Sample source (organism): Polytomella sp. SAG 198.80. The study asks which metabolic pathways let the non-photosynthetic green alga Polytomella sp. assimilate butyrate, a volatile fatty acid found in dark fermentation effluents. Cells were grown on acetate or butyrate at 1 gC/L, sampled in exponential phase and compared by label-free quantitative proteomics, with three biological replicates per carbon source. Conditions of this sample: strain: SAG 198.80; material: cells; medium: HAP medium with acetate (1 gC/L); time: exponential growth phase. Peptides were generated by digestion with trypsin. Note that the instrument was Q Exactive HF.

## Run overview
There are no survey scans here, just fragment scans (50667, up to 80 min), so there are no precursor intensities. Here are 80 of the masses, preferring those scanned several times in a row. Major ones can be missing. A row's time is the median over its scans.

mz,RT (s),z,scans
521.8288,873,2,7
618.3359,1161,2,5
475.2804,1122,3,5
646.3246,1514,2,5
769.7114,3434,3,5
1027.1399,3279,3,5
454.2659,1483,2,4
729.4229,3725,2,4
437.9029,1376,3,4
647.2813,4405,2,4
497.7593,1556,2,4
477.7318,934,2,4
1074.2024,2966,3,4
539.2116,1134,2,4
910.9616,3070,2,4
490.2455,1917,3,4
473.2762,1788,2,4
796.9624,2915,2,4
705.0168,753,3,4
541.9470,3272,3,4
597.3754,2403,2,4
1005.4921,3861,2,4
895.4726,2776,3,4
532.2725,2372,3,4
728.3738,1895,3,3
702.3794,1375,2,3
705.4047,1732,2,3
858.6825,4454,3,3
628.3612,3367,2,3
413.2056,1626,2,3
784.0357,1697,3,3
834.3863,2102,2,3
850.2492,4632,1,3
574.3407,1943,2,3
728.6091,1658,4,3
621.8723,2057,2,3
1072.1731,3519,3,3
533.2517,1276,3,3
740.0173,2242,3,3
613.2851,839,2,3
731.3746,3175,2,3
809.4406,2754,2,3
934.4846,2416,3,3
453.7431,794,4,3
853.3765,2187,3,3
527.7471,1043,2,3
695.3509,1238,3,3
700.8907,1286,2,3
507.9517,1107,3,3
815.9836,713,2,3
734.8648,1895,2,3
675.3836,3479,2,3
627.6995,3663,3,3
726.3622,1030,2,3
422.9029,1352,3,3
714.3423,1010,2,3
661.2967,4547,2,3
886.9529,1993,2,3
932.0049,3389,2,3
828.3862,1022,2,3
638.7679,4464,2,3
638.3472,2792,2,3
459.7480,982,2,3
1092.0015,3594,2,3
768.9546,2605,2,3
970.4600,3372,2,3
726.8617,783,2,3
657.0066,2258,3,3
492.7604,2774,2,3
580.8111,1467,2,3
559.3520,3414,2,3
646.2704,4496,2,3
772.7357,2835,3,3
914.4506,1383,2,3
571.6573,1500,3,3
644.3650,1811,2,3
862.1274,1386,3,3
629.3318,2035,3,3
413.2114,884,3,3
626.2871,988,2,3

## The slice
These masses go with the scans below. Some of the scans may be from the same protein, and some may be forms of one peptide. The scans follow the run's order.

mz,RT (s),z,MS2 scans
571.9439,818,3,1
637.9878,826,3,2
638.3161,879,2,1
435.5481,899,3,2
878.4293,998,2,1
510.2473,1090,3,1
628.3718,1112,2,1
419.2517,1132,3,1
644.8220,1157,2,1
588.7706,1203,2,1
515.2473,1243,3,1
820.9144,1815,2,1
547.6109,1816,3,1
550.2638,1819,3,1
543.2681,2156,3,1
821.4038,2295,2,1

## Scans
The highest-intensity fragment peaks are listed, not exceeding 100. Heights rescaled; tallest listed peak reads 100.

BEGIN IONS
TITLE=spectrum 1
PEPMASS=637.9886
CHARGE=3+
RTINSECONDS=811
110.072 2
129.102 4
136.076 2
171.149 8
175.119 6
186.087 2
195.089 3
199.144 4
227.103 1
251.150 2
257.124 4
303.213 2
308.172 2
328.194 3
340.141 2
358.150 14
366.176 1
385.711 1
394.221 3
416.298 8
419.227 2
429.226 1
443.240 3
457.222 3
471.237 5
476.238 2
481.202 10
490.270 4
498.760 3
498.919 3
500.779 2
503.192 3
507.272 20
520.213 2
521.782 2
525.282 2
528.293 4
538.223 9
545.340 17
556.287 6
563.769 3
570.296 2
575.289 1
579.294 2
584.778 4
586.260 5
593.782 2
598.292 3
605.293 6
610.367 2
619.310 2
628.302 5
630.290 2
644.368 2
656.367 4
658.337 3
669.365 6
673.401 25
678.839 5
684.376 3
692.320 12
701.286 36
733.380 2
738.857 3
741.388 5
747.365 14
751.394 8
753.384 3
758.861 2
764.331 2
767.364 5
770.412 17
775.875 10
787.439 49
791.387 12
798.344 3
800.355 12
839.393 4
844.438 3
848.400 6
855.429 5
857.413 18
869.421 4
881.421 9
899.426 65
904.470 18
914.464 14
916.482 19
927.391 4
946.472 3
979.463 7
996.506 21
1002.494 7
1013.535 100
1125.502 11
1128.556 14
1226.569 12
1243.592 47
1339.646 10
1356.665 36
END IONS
Fragment ions:
m/z 175.12: y1
m/z 303.21: y2
m/z 416.30: y3
m/z 545.34: y4
m/z 673.40: y5
m/z 787.44: y6
m/z 394.22: y6^2+
m/z 916.48: y7
m/z 1013.54: y8
m/z 507.27: y8^2+
m/z 1128.56: y9
m/z 1243.59: y10
m/z 1356.67: y11
m/z 678.84: y11^2+
m/z 747.37: y12^2+
m/z 775.88: y13^2+
m/z 857.41: y14^2+
m/z 199.14: b2
m/z 419.23: b4
m/z 556.29: b5
m/z 669.37: b6
m/z 899.43: b8
m/z 1125.50: b10
m/z 869.42: b15^2+
m/z 656.37: y5-17
m/z 328.19: y5-18^2+
m/z 770.41: y6-17
m/z 385.71: y6-17^2+
m/z 996.51: y8-17
m/z 498.76: y8-17^2+
m/z 1226.57: y10-17
m/z 1339.65: y11-17
m/z 738.86: y12-17^2+
m/z 767.36: y13-17^2+
m/z 848.40: y14-18^2+
m/z 881.42: b8-18
m/z 171.15: a2
m/z 528.29: a5
m/z 195.09: int(GH)
m/z 227.10: int(PE)
m/z 251.15: int(HL)
m/z 308.17: int(GHL)
m/z 358.15: int(YGH)
m/z 366.18: int(HLD)
m/z 471.24: int(YGHL)
m/z 481.20: int(HLDD)
m/z 110.07: imm(H)
m/z 136.08: imm(Y)
Sequence: VVYGHLDDPENQELKR, probability 0.99
From: Aconitase/3-isopropylmalate dehydratase large subunit alpha/beta/alpha domain-containing protein (PPAR00522_LOCUS18566, A0A7S0YM73, Polytomella parva)

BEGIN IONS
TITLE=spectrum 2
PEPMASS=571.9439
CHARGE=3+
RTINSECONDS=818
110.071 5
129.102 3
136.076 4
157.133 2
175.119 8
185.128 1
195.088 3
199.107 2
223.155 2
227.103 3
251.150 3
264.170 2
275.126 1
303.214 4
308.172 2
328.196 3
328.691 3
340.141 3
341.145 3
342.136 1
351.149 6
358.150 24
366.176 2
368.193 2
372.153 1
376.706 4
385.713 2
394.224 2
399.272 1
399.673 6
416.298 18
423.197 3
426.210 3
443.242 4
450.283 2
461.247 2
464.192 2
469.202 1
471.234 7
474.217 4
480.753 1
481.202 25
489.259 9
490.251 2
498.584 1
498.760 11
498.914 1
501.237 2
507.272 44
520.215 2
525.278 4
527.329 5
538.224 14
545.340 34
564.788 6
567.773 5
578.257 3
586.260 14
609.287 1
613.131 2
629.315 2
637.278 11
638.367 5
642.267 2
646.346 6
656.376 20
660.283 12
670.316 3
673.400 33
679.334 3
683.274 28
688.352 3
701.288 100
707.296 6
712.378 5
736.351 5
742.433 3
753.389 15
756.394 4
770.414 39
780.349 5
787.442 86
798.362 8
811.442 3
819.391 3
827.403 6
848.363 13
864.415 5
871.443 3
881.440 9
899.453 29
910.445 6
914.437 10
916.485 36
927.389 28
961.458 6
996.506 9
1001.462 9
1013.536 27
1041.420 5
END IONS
Compared with scan 1, the neutral mass is about 198.13 Da lighter. The peaks in common include that scan's y3, y4, y5, y6, y6^2+, y7, y8 and y8^2+. Shifted by that mass: scan 1's b5 to 358.15 (b3 here), b6 to 471.23 (b4 here), b8 to 701.29 (b6 here), b10 to 927.39 (b8 here).
Fragment ions:
m/z 175.12: y1
m/z 303.21: y2
m/z 416.30: y3
m/z 545.34: y4
m/z 673.40: y5
m/z 787.44: y6
m/z 394.22: y6^2+
m/z 916.49: y7
m/z 1013.54: y8
m/z 507.27: y8^2+
m/z 564.79: y9^2+
m/z 498.58: y12^3+
m/z 358.15: b3
m/z 471.23: b4
m/z 586.26: b5
m/z 701.29: b6
m/z 351.15: b6^2+
m/z 399.67: b7^2+
m/z 927.39: b8
m/z 464.19: b8^2+
m/z 1041.42: b9
m/z 399.27: y3-17
m/z 527.33: y4-18
m/z 264.17: y4-18^2+
m/z 656.38: y5-17
m/z 328.20: y5-18^2+
m/z 328.69: y5-17^2+
m/z 770.41: y6-17
m/z 385.71: y6-17^2+
m/z 899.45: y7-17
m/z 996.51: y8-17
m/z 498.76: y8-17^2+
m/z 340.14: b3-18
m/z 683.27: b6-18
m/z 443.24: a4
m/z 195.09: int(GH)
m/z 199.11: int(PE-28)
m/z 223.16: int(HL-28)
m/z 227.10: int(PE)
m/z 251.15: int(HL)
m/z 308.17: int(GHL)
m/z 341.15: int(PEN)
m/z 366.18: int(HLD)
m/z 372.15: int(ENQ)
m/z 423.20: int(GHLD)
m/z 469.20: int(PENQ)
m/z 481.20: int(HLDD)
m/z 110.07: imm(H)
m/z 136.08: imm(Y)
m/z 498.91: y12^3+ M+1
Sequence: YGHLDDPENQELKR, probability 0.99
From: Aconitase/3-isopropylmalate dehydratase large subunit alpha/beta/alpha domain-containing protein (PPAR00522_LOCUS18566, A0A7S0YM73, Polytomella parva)

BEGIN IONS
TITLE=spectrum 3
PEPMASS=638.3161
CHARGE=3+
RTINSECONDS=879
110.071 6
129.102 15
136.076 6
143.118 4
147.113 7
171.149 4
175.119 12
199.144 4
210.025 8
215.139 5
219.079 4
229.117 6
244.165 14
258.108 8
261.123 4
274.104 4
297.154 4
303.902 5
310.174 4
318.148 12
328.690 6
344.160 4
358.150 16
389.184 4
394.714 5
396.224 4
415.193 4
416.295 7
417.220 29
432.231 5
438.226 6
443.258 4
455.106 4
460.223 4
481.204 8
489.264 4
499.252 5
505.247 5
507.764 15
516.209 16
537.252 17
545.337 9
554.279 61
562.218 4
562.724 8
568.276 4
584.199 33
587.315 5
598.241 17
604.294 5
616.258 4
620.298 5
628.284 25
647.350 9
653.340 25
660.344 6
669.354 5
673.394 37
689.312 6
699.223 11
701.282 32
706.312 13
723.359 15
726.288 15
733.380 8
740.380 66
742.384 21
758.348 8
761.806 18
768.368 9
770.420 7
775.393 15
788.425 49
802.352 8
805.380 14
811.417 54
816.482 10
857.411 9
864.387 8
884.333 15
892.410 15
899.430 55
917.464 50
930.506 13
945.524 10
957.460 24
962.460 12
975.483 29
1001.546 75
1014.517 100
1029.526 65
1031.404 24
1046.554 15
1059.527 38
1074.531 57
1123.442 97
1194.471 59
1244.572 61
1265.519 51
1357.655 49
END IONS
Relative to scan 1, this peptide measures about 0.98 Da heavier. The peaks in common include that scan's b2, b8, y1, y3, y4 and y5. Moved by the same mass, divided by the ion's charge: scan 1's y6 to 788.43, y6^2+ to 394.71, y7 to 917.46, y8 to 1014.52, y8^2+ to 507.76.
Fragment ions:
m/z 175.12: y1
m/z 416.30: y3
m/z 545.34: y4
m/z 673.39: y5
m/z 788.43: y6
m/z 394.71: y6^2+
m/z 917.46: y7
m/z 1014.52: y8
m/z 507.76: y8^2+
m/z 1244.57: y10
m/z 1357.66: y11
m/z 199.14: b2
m/z 899.43: b8
m/z 328.69: y5-17^2+
m/z 770.42: y6-18
m/z 499.25: y8-17^2+
m/z 171.15: a2
m/z 358.15: int(YGH)
m/z 481.20: int(HLDD)
m/z 110.07: imm(H)
m/z 136.08: imm(Y)
Sequence: VVYGHLDDPEN(deam)QELKR, probability 0.99
From: Aconitase/3-isopropylmalate dehydratase large subunit alpha/beta/alpha domain-containing protein (PPAR00522_LOCUS18566, A0A7S0YM73, Polytomella parva)

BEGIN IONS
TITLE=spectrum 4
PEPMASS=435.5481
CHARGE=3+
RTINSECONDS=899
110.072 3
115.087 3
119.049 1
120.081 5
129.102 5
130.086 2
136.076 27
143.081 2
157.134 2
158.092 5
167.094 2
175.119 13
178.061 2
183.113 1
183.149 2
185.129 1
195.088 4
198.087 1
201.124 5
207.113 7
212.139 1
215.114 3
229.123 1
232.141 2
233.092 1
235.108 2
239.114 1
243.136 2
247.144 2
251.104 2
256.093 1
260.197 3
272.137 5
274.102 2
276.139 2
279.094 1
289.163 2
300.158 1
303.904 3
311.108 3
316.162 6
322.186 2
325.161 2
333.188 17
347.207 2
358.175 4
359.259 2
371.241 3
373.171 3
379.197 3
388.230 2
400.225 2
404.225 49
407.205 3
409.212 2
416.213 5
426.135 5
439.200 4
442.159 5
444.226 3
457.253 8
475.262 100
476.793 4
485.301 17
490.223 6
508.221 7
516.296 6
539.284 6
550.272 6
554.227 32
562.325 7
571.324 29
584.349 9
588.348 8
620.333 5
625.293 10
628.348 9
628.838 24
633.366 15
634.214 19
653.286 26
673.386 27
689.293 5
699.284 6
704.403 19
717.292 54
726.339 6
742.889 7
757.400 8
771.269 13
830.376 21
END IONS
Fragment ions:
m/z 175.12: y1
m/z 232.14: y2
m/z 333.19: y3
m/z 404.23: y4
m/z 475.26: y5
m/z 588.35: y6
m/z 276.14: b2
m/z 439.20: b3
m/z 554.23: b4
m/z 717.29: b5
m/z 830.38: b6
m/z 158.09: y1-17
m/z 215.11: y2-17
m/z 316.16: y3-17
m/z 457.25: y5-18
m/z 571.32: y6-17
m/z 212.14: b2-64
m/z 699.28: b5-18
m/z 689.29: a5
m/z 115.09: int(AA-28)
m/z 143.08: int(AA)
m/z 157.13: int(LA-28)
m/z 185.13: int(LA)
m/z 311.11: int(M(ox)Y)
m/z 426.14: int(M(ox)YD)
m/z 442.16: int(YDY)
m/z 136.08: imm(Y)
Sequence: KM(ox)YDYLAATGR, probability 0.99
From: Aconitase/3-isopropylmalate dehydratase large subunit alpha/beta/alpha domain-containing protein (PPAR00522_LOCUS18566, A0A7S0YM73, Polytomella parva)

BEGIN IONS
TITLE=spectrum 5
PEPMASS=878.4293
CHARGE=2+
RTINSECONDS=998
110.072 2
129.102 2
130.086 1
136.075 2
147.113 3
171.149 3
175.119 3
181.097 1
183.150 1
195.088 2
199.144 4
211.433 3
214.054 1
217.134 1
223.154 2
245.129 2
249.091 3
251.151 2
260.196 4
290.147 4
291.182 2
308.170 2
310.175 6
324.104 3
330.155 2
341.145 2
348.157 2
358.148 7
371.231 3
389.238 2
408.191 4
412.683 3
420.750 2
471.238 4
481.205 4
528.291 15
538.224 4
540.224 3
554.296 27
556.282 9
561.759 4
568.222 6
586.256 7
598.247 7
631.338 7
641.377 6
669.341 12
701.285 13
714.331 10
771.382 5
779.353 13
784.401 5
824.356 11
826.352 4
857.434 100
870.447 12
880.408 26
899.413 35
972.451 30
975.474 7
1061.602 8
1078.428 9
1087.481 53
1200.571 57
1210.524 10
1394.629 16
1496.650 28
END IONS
Compared with scan 1, the neutral mass is about 156.10 Da lighter. The peaks in common include scan 1's b2, b5 and b8. Shifted by that mass: scan 1's y2 to 147.11 (y1 here), y3 to 260.20 (y2 here), y4 to 389.24 (y3 here), y6 to 631.34 (y5 here), y8 to 857.43 (y7 here).
Fragment ions:
m/z 147.11: y1
m/z 260.20: y2
m/z 389.24: y3
m/z 631.34: y5
m/z 857.43: y7
m/z 972.45: y8
m/z 1087.48: y9
m/z 1200.57: y10
m/z 1394.63: y12
m/z 779.35: y13^2+
m/z 199.14: b2
m/z 556.28: b5
m/z 784.40: b7
m/z 899.41: b8
m/z 1496.65: b13
m/z 129.10: y1-18
m/z 130.09: y1-17
m/z 371.23: y3-18
m/z 171.15: a2
m/z 528.29: a5
m/z 195.09: int(GH)
m/z 223.15: int(HL-28)
m/z 251.15: int(HL)
m/z 308.17: int(GHL)
m/z 341.15: int(PEN)
m/z 358.15: int(YGH)
m/z 481.21: int(HLDD)
m/z 598.25: int(PENQE)
m/z 110.07: imm(H)
m/z 136.08: imm(Y)
Sequence: VVYGHLDDPENQELK, probability 0.99
From: Aconitase/3-isopropylmalate dehydratase large subunit alpha/beta/alpha domain-containing protein (PPAR00522_LOCUS18566, A0A7S0YM73, Polytomella parva)

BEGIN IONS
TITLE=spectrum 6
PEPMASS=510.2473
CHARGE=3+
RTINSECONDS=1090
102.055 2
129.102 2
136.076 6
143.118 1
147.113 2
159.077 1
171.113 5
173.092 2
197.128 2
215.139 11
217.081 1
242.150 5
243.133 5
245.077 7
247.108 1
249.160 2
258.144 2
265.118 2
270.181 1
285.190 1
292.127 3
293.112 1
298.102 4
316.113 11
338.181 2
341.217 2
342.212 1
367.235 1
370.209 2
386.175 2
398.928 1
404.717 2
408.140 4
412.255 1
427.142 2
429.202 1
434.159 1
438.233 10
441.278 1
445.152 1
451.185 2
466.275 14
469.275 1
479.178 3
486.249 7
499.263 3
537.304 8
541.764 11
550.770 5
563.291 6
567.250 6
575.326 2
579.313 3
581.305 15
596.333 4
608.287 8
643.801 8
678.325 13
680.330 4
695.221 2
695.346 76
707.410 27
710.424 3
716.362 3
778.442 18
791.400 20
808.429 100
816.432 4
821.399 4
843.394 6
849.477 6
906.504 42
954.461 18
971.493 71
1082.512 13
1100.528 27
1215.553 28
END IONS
Fragment ions:
m/z 147.11: y1
m/z 466.28: y3
m/z 581.31: y4
m/z 695.35: y5
m/z 808.43: y6
m/z 404.72: y6^2+
m/z 971.49: y7
m/z 486.25: y7^2+
m/z 1100.53: y8
m/z 550.77: y8^2+
m/z 1215.55: y9
m/z 608.29: y9^2+
m/z 643.80: y10^2+
m/z 243.13: b2
m/z 429.20: b4
m/z 129.10: y1-18
m/z 563.29: y4-18
m/z 678.33: y5-17
m/z 791.40: y6-17
m/z 954.46: y7-17
m/z 1082.51: y8-18
m/z 541.76: y8-18^2+
m/z 215.14: a2
m/z 217.08: int(DE-28)
m/z 245.08: int(DE)
m/z 265.12: int(EY-28)
m/z 293.11: int(EY)
m/z 298.10: int(EAD-18)
m/z 316.11: int(EAD)
m/z 386.18: int(NDR)
m/z 408.14: int(DEY)
m/z 445.15: int(EADE)
m/z 479.18: int(ADEY)
m/z 499.26: int(LNDR)
m/z 102.06: imm(E)
m/z 136.08: imm(Y)
Sequence: LEADEYLNDRYK, probability 0.99
From: a variant or close relative of Aconitase/3-isopropylmalate dehydratase large subunit alpha/beta/alpha domain-containing protein (PPAR00522_LOCUS18566, A0A7S0YM73, Polytomella parva)
Probable second peptide in the scan: LGAAGLVYQK/2 at m/z 510.30, with b2 171.11, b3 242.15, b5 370.21, y3 438.23, y4 537.30, y6 707.41, y7 778.44, y8 849.48, y9 906.50

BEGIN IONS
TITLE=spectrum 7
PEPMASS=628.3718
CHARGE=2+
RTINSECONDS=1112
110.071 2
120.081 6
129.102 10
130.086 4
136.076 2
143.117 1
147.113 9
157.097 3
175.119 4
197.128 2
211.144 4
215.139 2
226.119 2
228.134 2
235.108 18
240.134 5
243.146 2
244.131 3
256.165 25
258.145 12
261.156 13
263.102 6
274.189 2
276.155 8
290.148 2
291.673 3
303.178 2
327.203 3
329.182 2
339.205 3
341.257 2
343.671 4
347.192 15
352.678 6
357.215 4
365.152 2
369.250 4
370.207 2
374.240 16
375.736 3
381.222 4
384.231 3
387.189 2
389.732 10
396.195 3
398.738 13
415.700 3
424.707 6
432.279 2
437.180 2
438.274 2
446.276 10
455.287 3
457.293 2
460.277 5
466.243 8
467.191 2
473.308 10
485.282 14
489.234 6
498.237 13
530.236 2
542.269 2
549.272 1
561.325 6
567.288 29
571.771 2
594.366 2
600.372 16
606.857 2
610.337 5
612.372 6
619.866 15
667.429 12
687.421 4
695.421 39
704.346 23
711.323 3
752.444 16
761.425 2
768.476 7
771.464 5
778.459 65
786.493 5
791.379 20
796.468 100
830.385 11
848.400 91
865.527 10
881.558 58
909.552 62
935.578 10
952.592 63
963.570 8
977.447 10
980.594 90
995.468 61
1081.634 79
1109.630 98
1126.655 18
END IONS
Fragment ions:
m/z 147.11: y1
m/z 276.16: y2
m/z 347.19: y3
m/z 460.28: y4
m/z 561.33: y5
m/z 771.46: y7
m/z 384.23: b3
m/z 485.28: b4
m/z 291.67: b5^2+
m/z 695.42: b6
m/z 796.47: b7
m/z 398.74: b7^2+
m/z 909.55: b8
m/z 980.59: b9
m/z 1109.63: b10
m/z 129.10: y1-18
m/z 130.09: y1-17
m/z 258.15: y2-18
m/z 329.18: y3-18
m/z 1081.63: y10-18
m/z 339.21: b6-18^2+
m/z 778.46: b7-18
m/z 389.73: b7-18^2+
m/z 446.28: b8-18^2+
m/z 963.57: b9-17
m/z 667.43: a6
m/z 768.48: a7
m/z 881.56: a8
m/z 952.59: a9
m/z 619.87: parent-17^2+
m/z 197.13: int(LT-18)
m/z 211.14: int(PL)
m/z 215.14: int(LT)
m/z 228.13: int(LN)
Sequence: RLNTPLTLAEK, probability 0.99
From: Aconitase/3-isopropylmalate dehydratase large subunit alpha/beta/alpha domain-containing protein (PPAR00522_LOCUS18566, A0A7S0YM73, Polytomella parva)
Probable second peptide in the scan: DFFGSHTYQR/2 at m/z 629.29, with y1 175.12, b2 263.10, y2 303.18, y3 466.24, b4 467.19, y4 567.29, y5 704.35, y6 791.38, y7 848.40, y8 995.47

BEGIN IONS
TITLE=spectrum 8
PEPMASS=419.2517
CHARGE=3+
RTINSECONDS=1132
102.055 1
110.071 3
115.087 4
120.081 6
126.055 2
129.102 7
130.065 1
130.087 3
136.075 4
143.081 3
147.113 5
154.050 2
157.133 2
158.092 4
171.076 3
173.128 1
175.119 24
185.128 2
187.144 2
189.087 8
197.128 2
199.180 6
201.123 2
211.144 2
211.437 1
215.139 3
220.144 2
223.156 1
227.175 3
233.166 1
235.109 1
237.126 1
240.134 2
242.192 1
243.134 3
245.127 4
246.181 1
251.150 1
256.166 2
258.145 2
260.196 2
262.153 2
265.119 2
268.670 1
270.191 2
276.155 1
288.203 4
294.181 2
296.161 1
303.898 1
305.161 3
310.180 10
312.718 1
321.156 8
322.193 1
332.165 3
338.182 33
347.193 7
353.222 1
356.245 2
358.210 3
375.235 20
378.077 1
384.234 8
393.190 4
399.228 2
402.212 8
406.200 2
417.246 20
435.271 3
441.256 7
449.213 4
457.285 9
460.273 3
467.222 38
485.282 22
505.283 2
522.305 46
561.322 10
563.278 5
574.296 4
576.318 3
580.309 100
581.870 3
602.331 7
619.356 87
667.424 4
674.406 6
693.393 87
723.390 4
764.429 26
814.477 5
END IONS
Same neutral mass as scan 7, in a different charge state and at about the same time. Recurring here: that scan's b3, b4, y1, y2, y3, y4 and y5.
Fragment ions:
m/z 147.11: y1
m/z 276.16: y2
m/z 347.19: y3
m/z 460.27: y4
m/z 561.32: y5
m/z 674.41: y6
m/z 270.19: b2
m/z 384.23: b3
m/z 485.28: b4
m/z 129.10: y1-18
m/z 130.09: y1-17
m/z 258.15: y2-18
m/z 457.29: a4
m/z 102.06: imm(E)
Sequence: RLNTPLTLAEK, probability 0.90
From: Aconitase/3-isopropylmalate dehydratase large subunit alpha/beta/alpha domain-containing protein (PPAR00522_LOCUS18566, A0A7S0YM73, Polytomella parva)

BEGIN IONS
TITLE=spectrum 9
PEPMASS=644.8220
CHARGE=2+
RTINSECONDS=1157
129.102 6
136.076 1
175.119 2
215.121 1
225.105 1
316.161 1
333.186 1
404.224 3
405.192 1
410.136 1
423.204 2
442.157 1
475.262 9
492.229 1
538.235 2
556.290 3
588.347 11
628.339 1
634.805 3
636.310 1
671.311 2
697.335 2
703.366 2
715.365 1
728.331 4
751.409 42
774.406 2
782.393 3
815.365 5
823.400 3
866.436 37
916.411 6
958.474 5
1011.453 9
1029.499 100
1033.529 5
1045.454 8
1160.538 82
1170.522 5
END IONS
Against scan 4, this peptide measures about 15.99 Da lighter. Shared peaks include that scan's y1, y3, y4, y5 and y6. Moved by the same mass: scan 4's b3 to 423.20, b4 to 538.24.
Fragment ions:
m/z 175.12: y1
m/z 333.19: y3
m/z 404.22: y4
m/z 475.26: y5
m/z 588.35: y6
m/z 751.41: y7
m/z 866.44: y8
m/z 1029.50: y9
m/z 1160.54: y10
m/z 423.20: b3
m/z 538.24: b4
m/z 316.16: y3-17
m/z 405.19: b3-18
m/z 636.31: parent-17^2+
m/z 410.14: int(MYD)
m/z 442.16: int(YDY)
m/z 136.08: imm(Y)
Sequence: KMYDYLAATGR, probability 0.99
From: Aconitase/3-isopropylmalate dehydratase large subunit alpha/beta/alpha domain-containing protein (PPAR00522_LOCUS18566, A0A7S0YM73, Polytomella parva)
Probable second peptide in the scan: QLETSGDYAFR/2 at m/z 643.80, with y4 556.29, y5 671.31, y6 728.33, y7 815.37, y8 916.41, y9 1045.45

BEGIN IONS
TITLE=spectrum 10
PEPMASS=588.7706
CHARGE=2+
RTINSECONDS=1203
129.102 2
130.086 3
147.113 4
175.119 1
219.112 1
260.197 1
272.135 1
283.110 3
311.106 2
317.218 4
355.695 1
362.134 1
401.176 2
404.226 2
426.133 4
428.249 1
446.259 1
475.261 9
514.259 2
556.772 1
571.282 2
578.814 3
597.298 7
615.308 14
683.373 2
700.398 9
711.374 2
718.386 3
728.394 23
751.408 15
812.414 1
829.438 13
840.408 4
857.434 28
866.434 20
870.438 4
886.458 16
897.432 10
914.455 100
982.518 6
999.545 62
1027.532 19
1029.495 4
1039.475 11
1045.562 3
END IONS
Relative to scan 4, the neutral mass is about 128.10 Da lighter. Shared peaks include scan 4's y1, y4 and y5. Shifted by that mass: that scan's b3 to 311.11 (b2 here), b4 to 426.13 (b3 here).
Fragment ions:
m/z 175.12: y1
m/z 404.23: y4
m/z 475.26: y5
m/z 751.41: y7
m/z 866.43: y8
m/z 1029.50: y9
m/z 311.11: b2
m/z 426.13: b3
m/z 362.13: b3-64
m/z 283.11: a2
m/z 556.77: parent-64^2+
Sequence: M(ox)YDYLAATGR, probability 0.90
From: Aconitase/3-isopropylmalate dehydratase large subunit alpha/beta/alpha domain-containing protein (PPAR00522_LOCUS18566, A0A7S0YM73, Polytomella parva)
Probable second peptide in the scan: RDELTLEGIK/2 at m/z 587.32, with y1 147.11, y2 260.20, b2 272.14, y3 317.22, b3 401.18, y4 446.26, b4 514.26, b5 615.31, b6 728.39, b7 857.43, b8 914.46

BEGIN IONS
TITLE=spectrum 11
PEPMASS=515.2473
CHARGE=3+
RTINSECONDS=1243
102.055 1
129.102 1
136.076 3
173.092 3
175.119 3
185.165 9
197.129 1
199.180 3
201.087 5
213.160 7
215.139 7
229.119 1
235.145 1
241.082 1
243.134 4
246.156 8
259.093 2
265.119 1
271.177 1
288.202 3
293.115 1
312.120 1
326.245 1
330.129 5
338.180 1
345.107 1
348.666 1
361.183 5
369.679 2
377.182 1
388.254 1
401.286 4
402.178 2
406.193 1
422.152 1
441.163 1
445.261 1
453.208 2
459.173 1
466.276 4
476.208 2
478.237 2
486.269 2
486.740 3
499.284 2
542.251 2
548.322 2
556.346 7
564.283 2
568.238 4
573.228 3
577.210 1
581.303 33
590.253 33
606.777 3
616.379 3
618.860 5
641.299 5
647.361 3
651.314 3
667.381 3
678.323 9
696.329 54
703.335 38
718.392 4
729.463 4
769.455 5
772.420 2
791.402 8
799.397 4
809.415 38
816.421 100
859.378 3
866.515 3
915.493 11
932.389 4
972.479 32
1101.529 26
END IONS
Fragment ions:
m/z 466.28: y3
m/z 581.30: y4
m/z 696.33: y5
m/z 348.67: y5^2+
m/z 809.42: y6
m/z 972.48: y7
m/z 486.74: y7^2+
m/z 1101.53: y8
m/z 243.13: b2
m/z 129.10: y1-18
m/z 564.28: y4-17
m/z 678.32: y5-18
m/z 791.40: y6-18
m/z 606.78: y9-18^2+
m/z 215.14: a2
m/z 173.09: int(EA-28)
m/z 201.09: int(EA)
m/z 229.12: int(LN(deam))
m/z 241.08: int(EE-18)
m/z 259.09: int(EE)
m/z 265.12: int(EY-28)
m/z 293.12: int(EY)
m/z 312.12: int(EAE-18)
m/z 330.13: int(EAE)
m/z 422.15: int(EEY)
m/z 459.17: int(EAEE)
m/z 102.06: imm(E)
m/z 136.08: imm(Y)
Sequence: LEAEEYLN(deam)DRYK, probability 0.99
From: Aconitase/3-isopropylmalate dehydratase large subunit alpha/beta/alpha domain-containing protein (PPAR00522_LOCUS18566, A0A7S0YM73, Polytomella parva)

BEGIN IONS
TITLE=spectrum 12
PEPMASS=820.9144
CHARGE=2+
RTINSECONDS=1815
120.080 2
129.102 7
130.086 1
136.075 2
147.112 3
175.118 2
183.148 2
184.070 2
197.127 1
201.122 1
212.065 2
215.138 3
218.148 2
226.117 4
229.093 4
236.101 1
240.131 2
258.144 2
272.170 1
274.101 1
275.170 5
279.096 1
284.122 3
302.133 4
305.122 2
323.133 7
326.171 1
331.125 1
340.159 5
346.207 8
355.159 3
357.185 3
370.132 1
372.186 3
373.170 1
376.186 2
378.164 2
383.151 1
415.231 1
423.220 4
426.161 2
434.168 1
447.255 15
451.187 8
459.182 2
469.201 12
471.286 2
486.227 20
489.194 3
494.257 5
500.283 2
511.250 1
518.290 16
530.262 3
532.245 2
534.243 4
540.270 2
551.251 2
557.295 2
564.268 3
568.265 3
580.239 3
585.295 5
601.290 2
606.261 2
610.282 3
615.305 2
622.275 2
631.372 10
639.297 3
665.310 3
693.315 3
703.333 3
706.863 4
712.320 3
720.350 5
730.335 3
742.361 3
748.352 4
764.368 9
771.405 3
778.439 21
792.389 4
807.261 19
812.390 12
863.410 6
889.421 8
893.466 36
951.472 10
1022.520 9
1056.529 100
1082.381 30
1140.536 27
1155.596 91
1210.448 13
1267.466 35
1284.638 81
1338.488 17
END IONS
Fragment ions:
m/z 147.11: y1
m/z 218.15: y2
m/z 275.17: y3
m/z 346.21: y4
m/z 447.26: y5
m/z 518.29: y6
m/z 631.37: y7
m/z 778.44: y8
m/z 893.47: y9
m/z 1056.53: y10
m/z 1155.60: y11
m/z 1284.64: y12
m/z 706.86: y13^2+
m/z 229.09: b2
m/z 357.19: b3
m/z 486.23: b4
m/z 585.30: b5
m/z 748.35: b6
m/z 129.10: y1-18
m/z 130.09: y1-17
m/z 201.12: y2-17
m/z 258.14: y3-17
m/z 500.28: y6-18
m/z 212.07: b2-17
m/z 340.16: b3-17
m/z 469.20: b4-17
m/z 568.27: b5-17
m/z 703.33: b13-18^2+
m/z 279.10: int(YD)
m/z 372.19: int(NKE)
m/z 376.19: int(DFL)
m/z 378.16: int(VYD)
m/z 426.16: int(YDF)
m/z 120.08: imm(F)
m/z 136.08: imm(Y)
Sequence: NNKEVYDFLATAGAK, probability 0.99
From: a variant or close relative of Aconitase/3-isopropylmalate dehydratase large subunit alpha/beta/alpha domain-containing protein (PPAR00522_LOCUS18566, A0A7S0YM73, Polytomella parva)

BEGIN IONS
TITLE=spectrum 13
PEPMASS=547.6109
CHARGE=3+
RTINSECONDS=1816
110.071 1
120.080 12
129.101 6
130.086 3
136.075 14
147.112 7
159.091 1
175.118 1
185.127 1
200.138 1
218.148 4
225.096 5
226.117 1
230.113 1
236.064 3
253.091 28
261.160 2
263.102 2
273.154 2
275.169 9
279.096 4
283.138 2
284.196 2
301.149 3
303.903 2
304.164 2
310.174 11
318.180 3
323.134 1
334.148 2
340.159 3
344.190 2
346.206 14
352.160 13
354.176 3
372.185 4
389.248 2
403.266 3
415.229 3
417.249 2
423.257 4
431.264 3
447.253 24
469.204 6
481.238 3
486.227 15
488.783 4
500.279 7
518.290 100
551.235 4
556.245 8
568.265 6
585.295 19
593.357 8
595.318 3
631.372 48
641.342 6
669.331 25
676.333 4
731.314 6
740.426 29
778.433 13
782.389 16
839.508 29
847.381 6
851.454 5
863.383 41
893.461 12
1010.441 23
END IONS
Same neutral mass as scan 12, at another charge and at about the same time. Recurring here: scan 12's y2, y3, y4, y5, y6, y7, y8 and y9.
Fragment ions:
m/z 147.11: y1
m/z 218.15: y2
m/z 275.17: y3
m/z 346.21: y4
m/z 447.25: y5
m/z 518.29: y6
m/z 631.37: y7
m/z 778.43: y8
m/z 893.46: y9
m/z 486.23: b4
m/z 585.30: b5
m/z 863.38: b7
m/z 129.10: y1-18
m/z 130.09: y1-17
m/z 200.14: y2-18
m/z 500.28: y6-18
m/z 340.16: b3-17
m/z 469.20: b4-17
m/z 568.27: b5-17
m/z 185.13: int(LA)
m/z 230.11: int(TAG)
m/z 261.16: int(FL)
m/z 263.10: int(DF)
m/z 279.10: int(YD)
m/z 301.15: int(ATAG)
m/z 354.18: int(NKE-18)
m/z 372.19: int(NKE)
m/z 120.08: imm(F)
m/z 136.08: imm(Y)
Sequence: NNKEVYDFLATAGAK, probability 0.98
From: a variant or close relative of Aconitase/3-isopropylmalate dehydratase large subunit alpha/beta/alpha domain-containing protein (PPAR00522_LOCUS18566, A0A7S0YM73, Polytomella parva)
Probable second peptide in the scan: DHVFGLLYK/2 at m/z 546.30, with b2 253.09, y2 310.17, b3 352.16, y3 423.26, b5 556.25, y5 593.36, b6 669.33, y6 740.43

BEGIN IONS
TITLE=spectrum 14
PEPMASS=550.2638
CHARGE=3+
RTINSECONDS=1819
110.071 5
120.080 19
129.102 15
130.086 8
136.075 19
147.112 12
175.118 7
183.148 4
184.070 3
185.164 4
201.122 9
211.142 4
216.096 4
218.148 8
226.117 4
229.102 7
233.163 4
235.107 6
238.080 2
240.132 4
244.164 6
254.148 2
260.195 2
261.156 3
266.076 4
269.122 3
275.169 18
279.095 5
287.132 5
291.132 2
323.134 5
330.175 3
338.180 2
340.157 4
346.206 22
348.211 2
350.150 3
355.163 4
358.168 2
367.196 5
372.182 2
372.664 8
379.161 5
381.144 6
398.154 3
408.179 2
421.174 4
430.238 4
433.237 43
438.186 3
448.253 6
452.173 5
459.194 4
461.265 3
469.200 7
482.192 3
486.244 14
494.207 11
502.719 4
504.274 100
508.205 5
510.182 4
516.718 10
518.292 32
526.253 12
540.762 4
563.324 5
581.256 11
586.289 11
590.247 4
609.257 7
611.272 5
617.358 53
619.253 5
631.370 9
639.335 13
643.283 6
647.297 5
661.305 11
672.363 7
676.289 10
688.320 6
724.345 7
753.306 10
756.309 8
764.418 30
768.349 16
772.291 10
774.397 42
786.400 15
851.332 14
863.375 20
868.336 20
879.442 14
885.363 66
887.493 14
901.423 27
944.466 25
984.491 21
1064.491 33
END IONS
Fragment ions:
m/z 147.11: y1
m/z 218.15: y2
m/z 275.17: y3
m/z 346.21: y4
m/z 433.24: y5
m/z 504.27: y6
m/z 617.36: y7
m/z 764.42: y8
m/z 901.42: y9
m/z 1064.49: y10
m/z 885.36: b7
m/z 516.72: b8^2+
m/z 129.10: y1-18
m/z 130.09: y1-17
m/z 201.12: y2-17
m/z 340.16: b3-17
m/z 469.20: b4-17
m/z 235.11: b4-17^2+
m/z 868.34: b7-17
m/z 508.21: b8-17^2+
m/z 643.28: b11-18^2+
m/z 216.10: int(SAG)
m/z 233.16: int(FL-28)
m/z 261.16: int(FL)
m/z 287.13: int(ASAG)
m/z 372.18: int(NKE)
m/z 120.08: imm(F)
m/z 136.08: imm(Y)
Sequence: NNKEVYDFLASAGAK, carrying a sodium ion in place of a proton (+21.982 Da) at an undetermined site, probability 0.90
From: Aconitase/3-isopropylmalate dehydratase large subunit alpha/beta/alpha domain-containing protein (PPAR00522_LOCUS18566, A0A7S0YM73, Polytomella parva)

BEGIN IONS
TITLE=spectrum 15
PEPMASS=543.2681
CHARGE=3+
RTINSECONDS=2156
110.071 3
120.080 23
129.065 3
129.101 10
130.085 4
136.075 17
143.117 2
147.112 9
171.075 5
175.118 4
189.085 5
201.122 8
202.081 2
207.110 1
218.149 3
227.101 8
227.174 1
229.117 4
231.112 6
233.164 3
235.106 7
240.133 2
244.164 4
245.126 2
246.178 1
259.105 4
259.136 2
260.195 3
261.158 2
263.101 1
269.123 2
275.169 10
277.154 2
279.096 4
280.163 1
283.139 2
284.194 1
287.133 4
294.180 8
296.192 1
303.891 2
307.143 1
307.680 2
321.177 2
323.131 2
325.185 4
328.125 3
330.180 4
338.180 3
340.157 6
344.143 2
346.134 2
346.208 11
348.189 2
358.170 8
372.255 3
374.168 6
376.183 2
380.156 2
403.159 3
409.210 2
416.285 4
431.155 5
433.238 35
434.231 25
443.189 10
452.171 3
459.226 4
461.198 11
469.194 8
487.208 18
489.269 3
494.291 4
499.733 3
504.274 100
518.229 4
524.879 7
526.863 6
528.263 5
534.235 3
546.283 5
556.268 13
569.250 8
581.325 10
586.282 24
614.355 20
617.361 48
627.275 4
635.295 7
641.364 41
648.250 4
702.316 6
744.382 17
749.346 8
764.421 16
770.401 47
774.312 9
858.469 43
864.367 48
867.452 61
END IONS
Compared with scan 14, the neutral mass is about 20.99 Da lighter. The peaks in common include scan 14's y1, y2, y3, y4, y5, y6, y7 and y8. Moved by the same mass: scan 14's b7 to 864.37.
Fragment ions:
m/z 147.11: y1
m/z 218.15: y2
m/z 275.17: y3
m/z 346.21: y4
m/z 433.24: y5
m/z 504.27: y6
m/z 617.36: y7
m/z 764.42: y8
m/z 358.17: b3
m/z 487.21: b4
m/z 586.28: b5
m/z 749.35: b6
m/z 864.37: b7
m/z 129.10: y1-18
m/z 130.09: y1-17
m/z 201.12: y2-17
m/z 340.16: b3-18
m/z 171.08: b3-17^2+
m/z 469.19: b4-18
m/z 235.11: b4-18^2+
m/z 569.25: b5-17
m/z 202.08: a2
m/z 330.18: a3
m/z 129.07: int(AG)
m/z 229.12: int(EV)
m/z 233.16: int(FL-28)
m/z 261.16: int(FL)
m/z 263.10: int(DF)
m/z 279.10: int(YD)
m/z 287.13: int(ASAG)
m/z 376.18: int(DFL)
m/z 120.08: imm(F)
m/z 136.08: imm(Y)
Sequence: NN(deam)KEVYDFLASAGAK, probability 0.50 or N(deam)NKEVYDFLASAGAK, probability 0.50
Too few site-determining ions to place the modification firmly.
From: Aconitase/3-isopropylmalate dehydratase large subunit alpha/beta/alpha domain-containing protein (PPAR00522_LOCUS18566, A0A7S0YM73, Polytomella parva)

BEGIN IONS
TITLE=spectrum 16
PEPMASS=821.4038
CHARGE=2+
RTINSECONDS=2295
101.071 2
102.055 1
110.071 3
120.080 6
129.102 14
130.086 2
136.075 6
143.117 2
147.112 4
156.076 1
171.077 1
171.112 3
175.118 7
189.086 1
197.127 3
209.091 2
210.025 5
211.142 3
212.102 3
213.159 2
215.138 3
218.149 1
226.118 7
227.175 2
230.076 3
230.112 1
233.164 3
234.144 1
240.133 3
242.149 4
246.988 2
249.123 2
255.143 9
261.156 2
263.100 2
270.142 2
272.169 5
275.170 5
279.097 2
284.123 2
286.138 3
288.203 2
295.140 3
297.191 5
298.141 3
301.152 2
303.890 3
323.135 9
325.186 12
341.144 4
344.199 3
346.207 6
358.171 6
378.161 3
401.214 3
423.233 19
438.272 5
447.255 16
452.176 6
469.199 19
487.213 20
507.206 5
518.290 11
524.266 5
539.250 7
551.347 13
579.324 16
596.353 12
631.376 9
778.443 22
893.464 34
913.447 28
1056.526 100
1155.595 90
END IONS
Compared with scan 12, this peptide measures about 0.98 Da heavier. Recurring here: that scan's y4, y5, y6, y7, y8, y9, y10 and y11. Shifted by that mass: that scan's b2 to 230.08, b3 to 358.17, b4 to 487.21.
Fragment ions:
m/z 147.11: y1
m/z 218.15: y2
m/z 275.17: y3
m/z 346.21: y4
m/z 447.26: y5
m/z 518.29: y6
m/z 631.38: y7
m/z 778.44: y8
m/z 893.46: y9
m/z 1056.53: y10
m/z 1155.60: y11
m/z 230.08: b2
m/z 358.17: b3
m/z 487.21: b4
m/z 129.10: y1-18
m/z 130.09: y1-17
m/z 341.14: b3-17
m/z 469.20: b4-18
m/z 212.10: int(TAG-18)
m/z 230.11: int(TAG)
m/z 263.10: int(DF)
m/z 279.10: int(YD)
m/z 507.21: int(EVYD)
m/z 539.25: int(YDFL)
m/z 102.06: imm(E)
m/z 120.08: imm(F)
m/z 136.08: imm(Y)
Sequence: N(deam)NKEVYDFLATAGAK, probability 0.70 or NN(deam)KEVYDFLATAGAK, probability 0.25
Too few site-determining ions to place the modification firmly.
From: a variant or close relative of Aconitase/3-isopropylmalate dehydratase large subunit alpha/beta/alpha domain-containing protein (PPAR00522_LOCUS18566, A0A7S0YM73, Polytomella parva)

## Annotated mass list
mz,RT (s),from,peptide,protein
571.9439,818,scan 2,YGHLDDPENQELKR,Aconitase/3-isopropylmalate dehydratase large subunit alpha/beta/alpha domain-containing protein (A0A7S0YM73)
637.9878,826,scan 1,VVYGHLDDPENQELKR,Aconitase/3-isopropylmalate dehydratase large subunit alpha/beta/alpha domain-containing protein (A0A7S0YM73)
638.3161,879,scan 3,VVYGHLDDPEN(deam)QELKR,Aconitase/3-isopropylmalate dehydratase large subunit alpha/beta/alpha domain-containing protein (A0A7S0YM73)
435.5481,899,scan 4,KM(ox)YDYLAATGR,Aconitase/3-isopropylmalate dehydratase large subunit alpha/beta/alpha domain-containing protein (A0A7S0YM73)
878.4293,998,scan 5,VVYGHLDDPENQELK,Aconitase/3-isopropylmalate dehydratase large subunit alpha/beta/alpha domain-containing protein (A0A7S0YM73)
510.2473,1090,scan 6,LEADEYLNDRYK,a variant or close relative of Aconitase/3-isopropylmalate dehydratase large subunit alpha/beta/alpha domain-containing protein (A0A7S0YM73)
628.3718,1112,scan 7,RLNTPLTLAEK,Aconitase/3-isopropylmalate dehydratase large subunit alpha/beta/alpha domain-containing protein (A0A7S0YM73)
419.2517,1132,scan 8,RLNTPLTLAEK,Aconitase/3-isopropylmalate dehydratase large subunit alpha/beta/alpha domain-containing protein (A0A7S0YM73)
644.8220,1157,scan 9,KMYDYLAATGR,Aconitase/3-isopropylmalate dehydratase large subunit alpha/beta/alpha domain-containing protein (A0A7S0YM73)
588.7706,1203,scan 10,M(ox)YDYLAATGR,Aconitase/3-isopropylmalate dehydratase large subunit alpha/beta/alpha domain-containing protein (A0A7S0YM73)
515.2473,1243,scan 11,LEAEEYLN(deam)DRYK,Aconitase/3-isopropylmalate dehydratase large subunit alpha/beta/alpha domain-containing protein (A0A7S0YM73)
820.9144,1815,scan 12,NNKEVYDFLATAGAK,a variant or close relative of Aconitase/3-isopropylmalate dehydratase large subunit alpha/beta/alpha domain-containing protein (A0A7S0YM73)
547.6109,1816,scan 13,NNKEVYDFLATAGAK,a variant or close relative of Aconitase/3-isopropylmalate dehydratase large subunit alpha/beta/alpha domain-containing protein (A0A7S0YM73)
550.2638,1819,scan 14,"NNKEVYDFLASAGAK, carrying a sodium ion in place of a proton (+21.982 Da) at an undetermined site",Aconitase/3-isopropylmalate dehydratase large subunit alpha/beta/alpha domain-containing protein (A0A7S0YM73)
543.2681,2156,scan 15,NN(deam)KEVYDFLASAGAK (site uncertain),Aconitase/3-isopropylmalate dehydratase large subunit alpha/beta/alpha domain-containing protein (A0A7S0YM73)
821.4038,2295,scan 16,N(deam)NKEVYDFLATAGAK (site uncertain),a variant or close relative of Aconitase/3-isopropylmalate dehydratase large subunit alpha/beta/alpha domain-containing protein (A0A7S0YM73)

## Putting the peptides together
- Scans 1, 2, 3, 4, 5, 6, 7, 8, 9, 10, 11, 12, 13, 14, 15 and 16: 10 peptides of Aconitase/3-isopropylmalate dehydratase large subunit alpha/beta/alpha domain-containing protein (PPAR00522_LOCUS18566, A0A7S0YM73, Polytomella parva) or of its close relatives.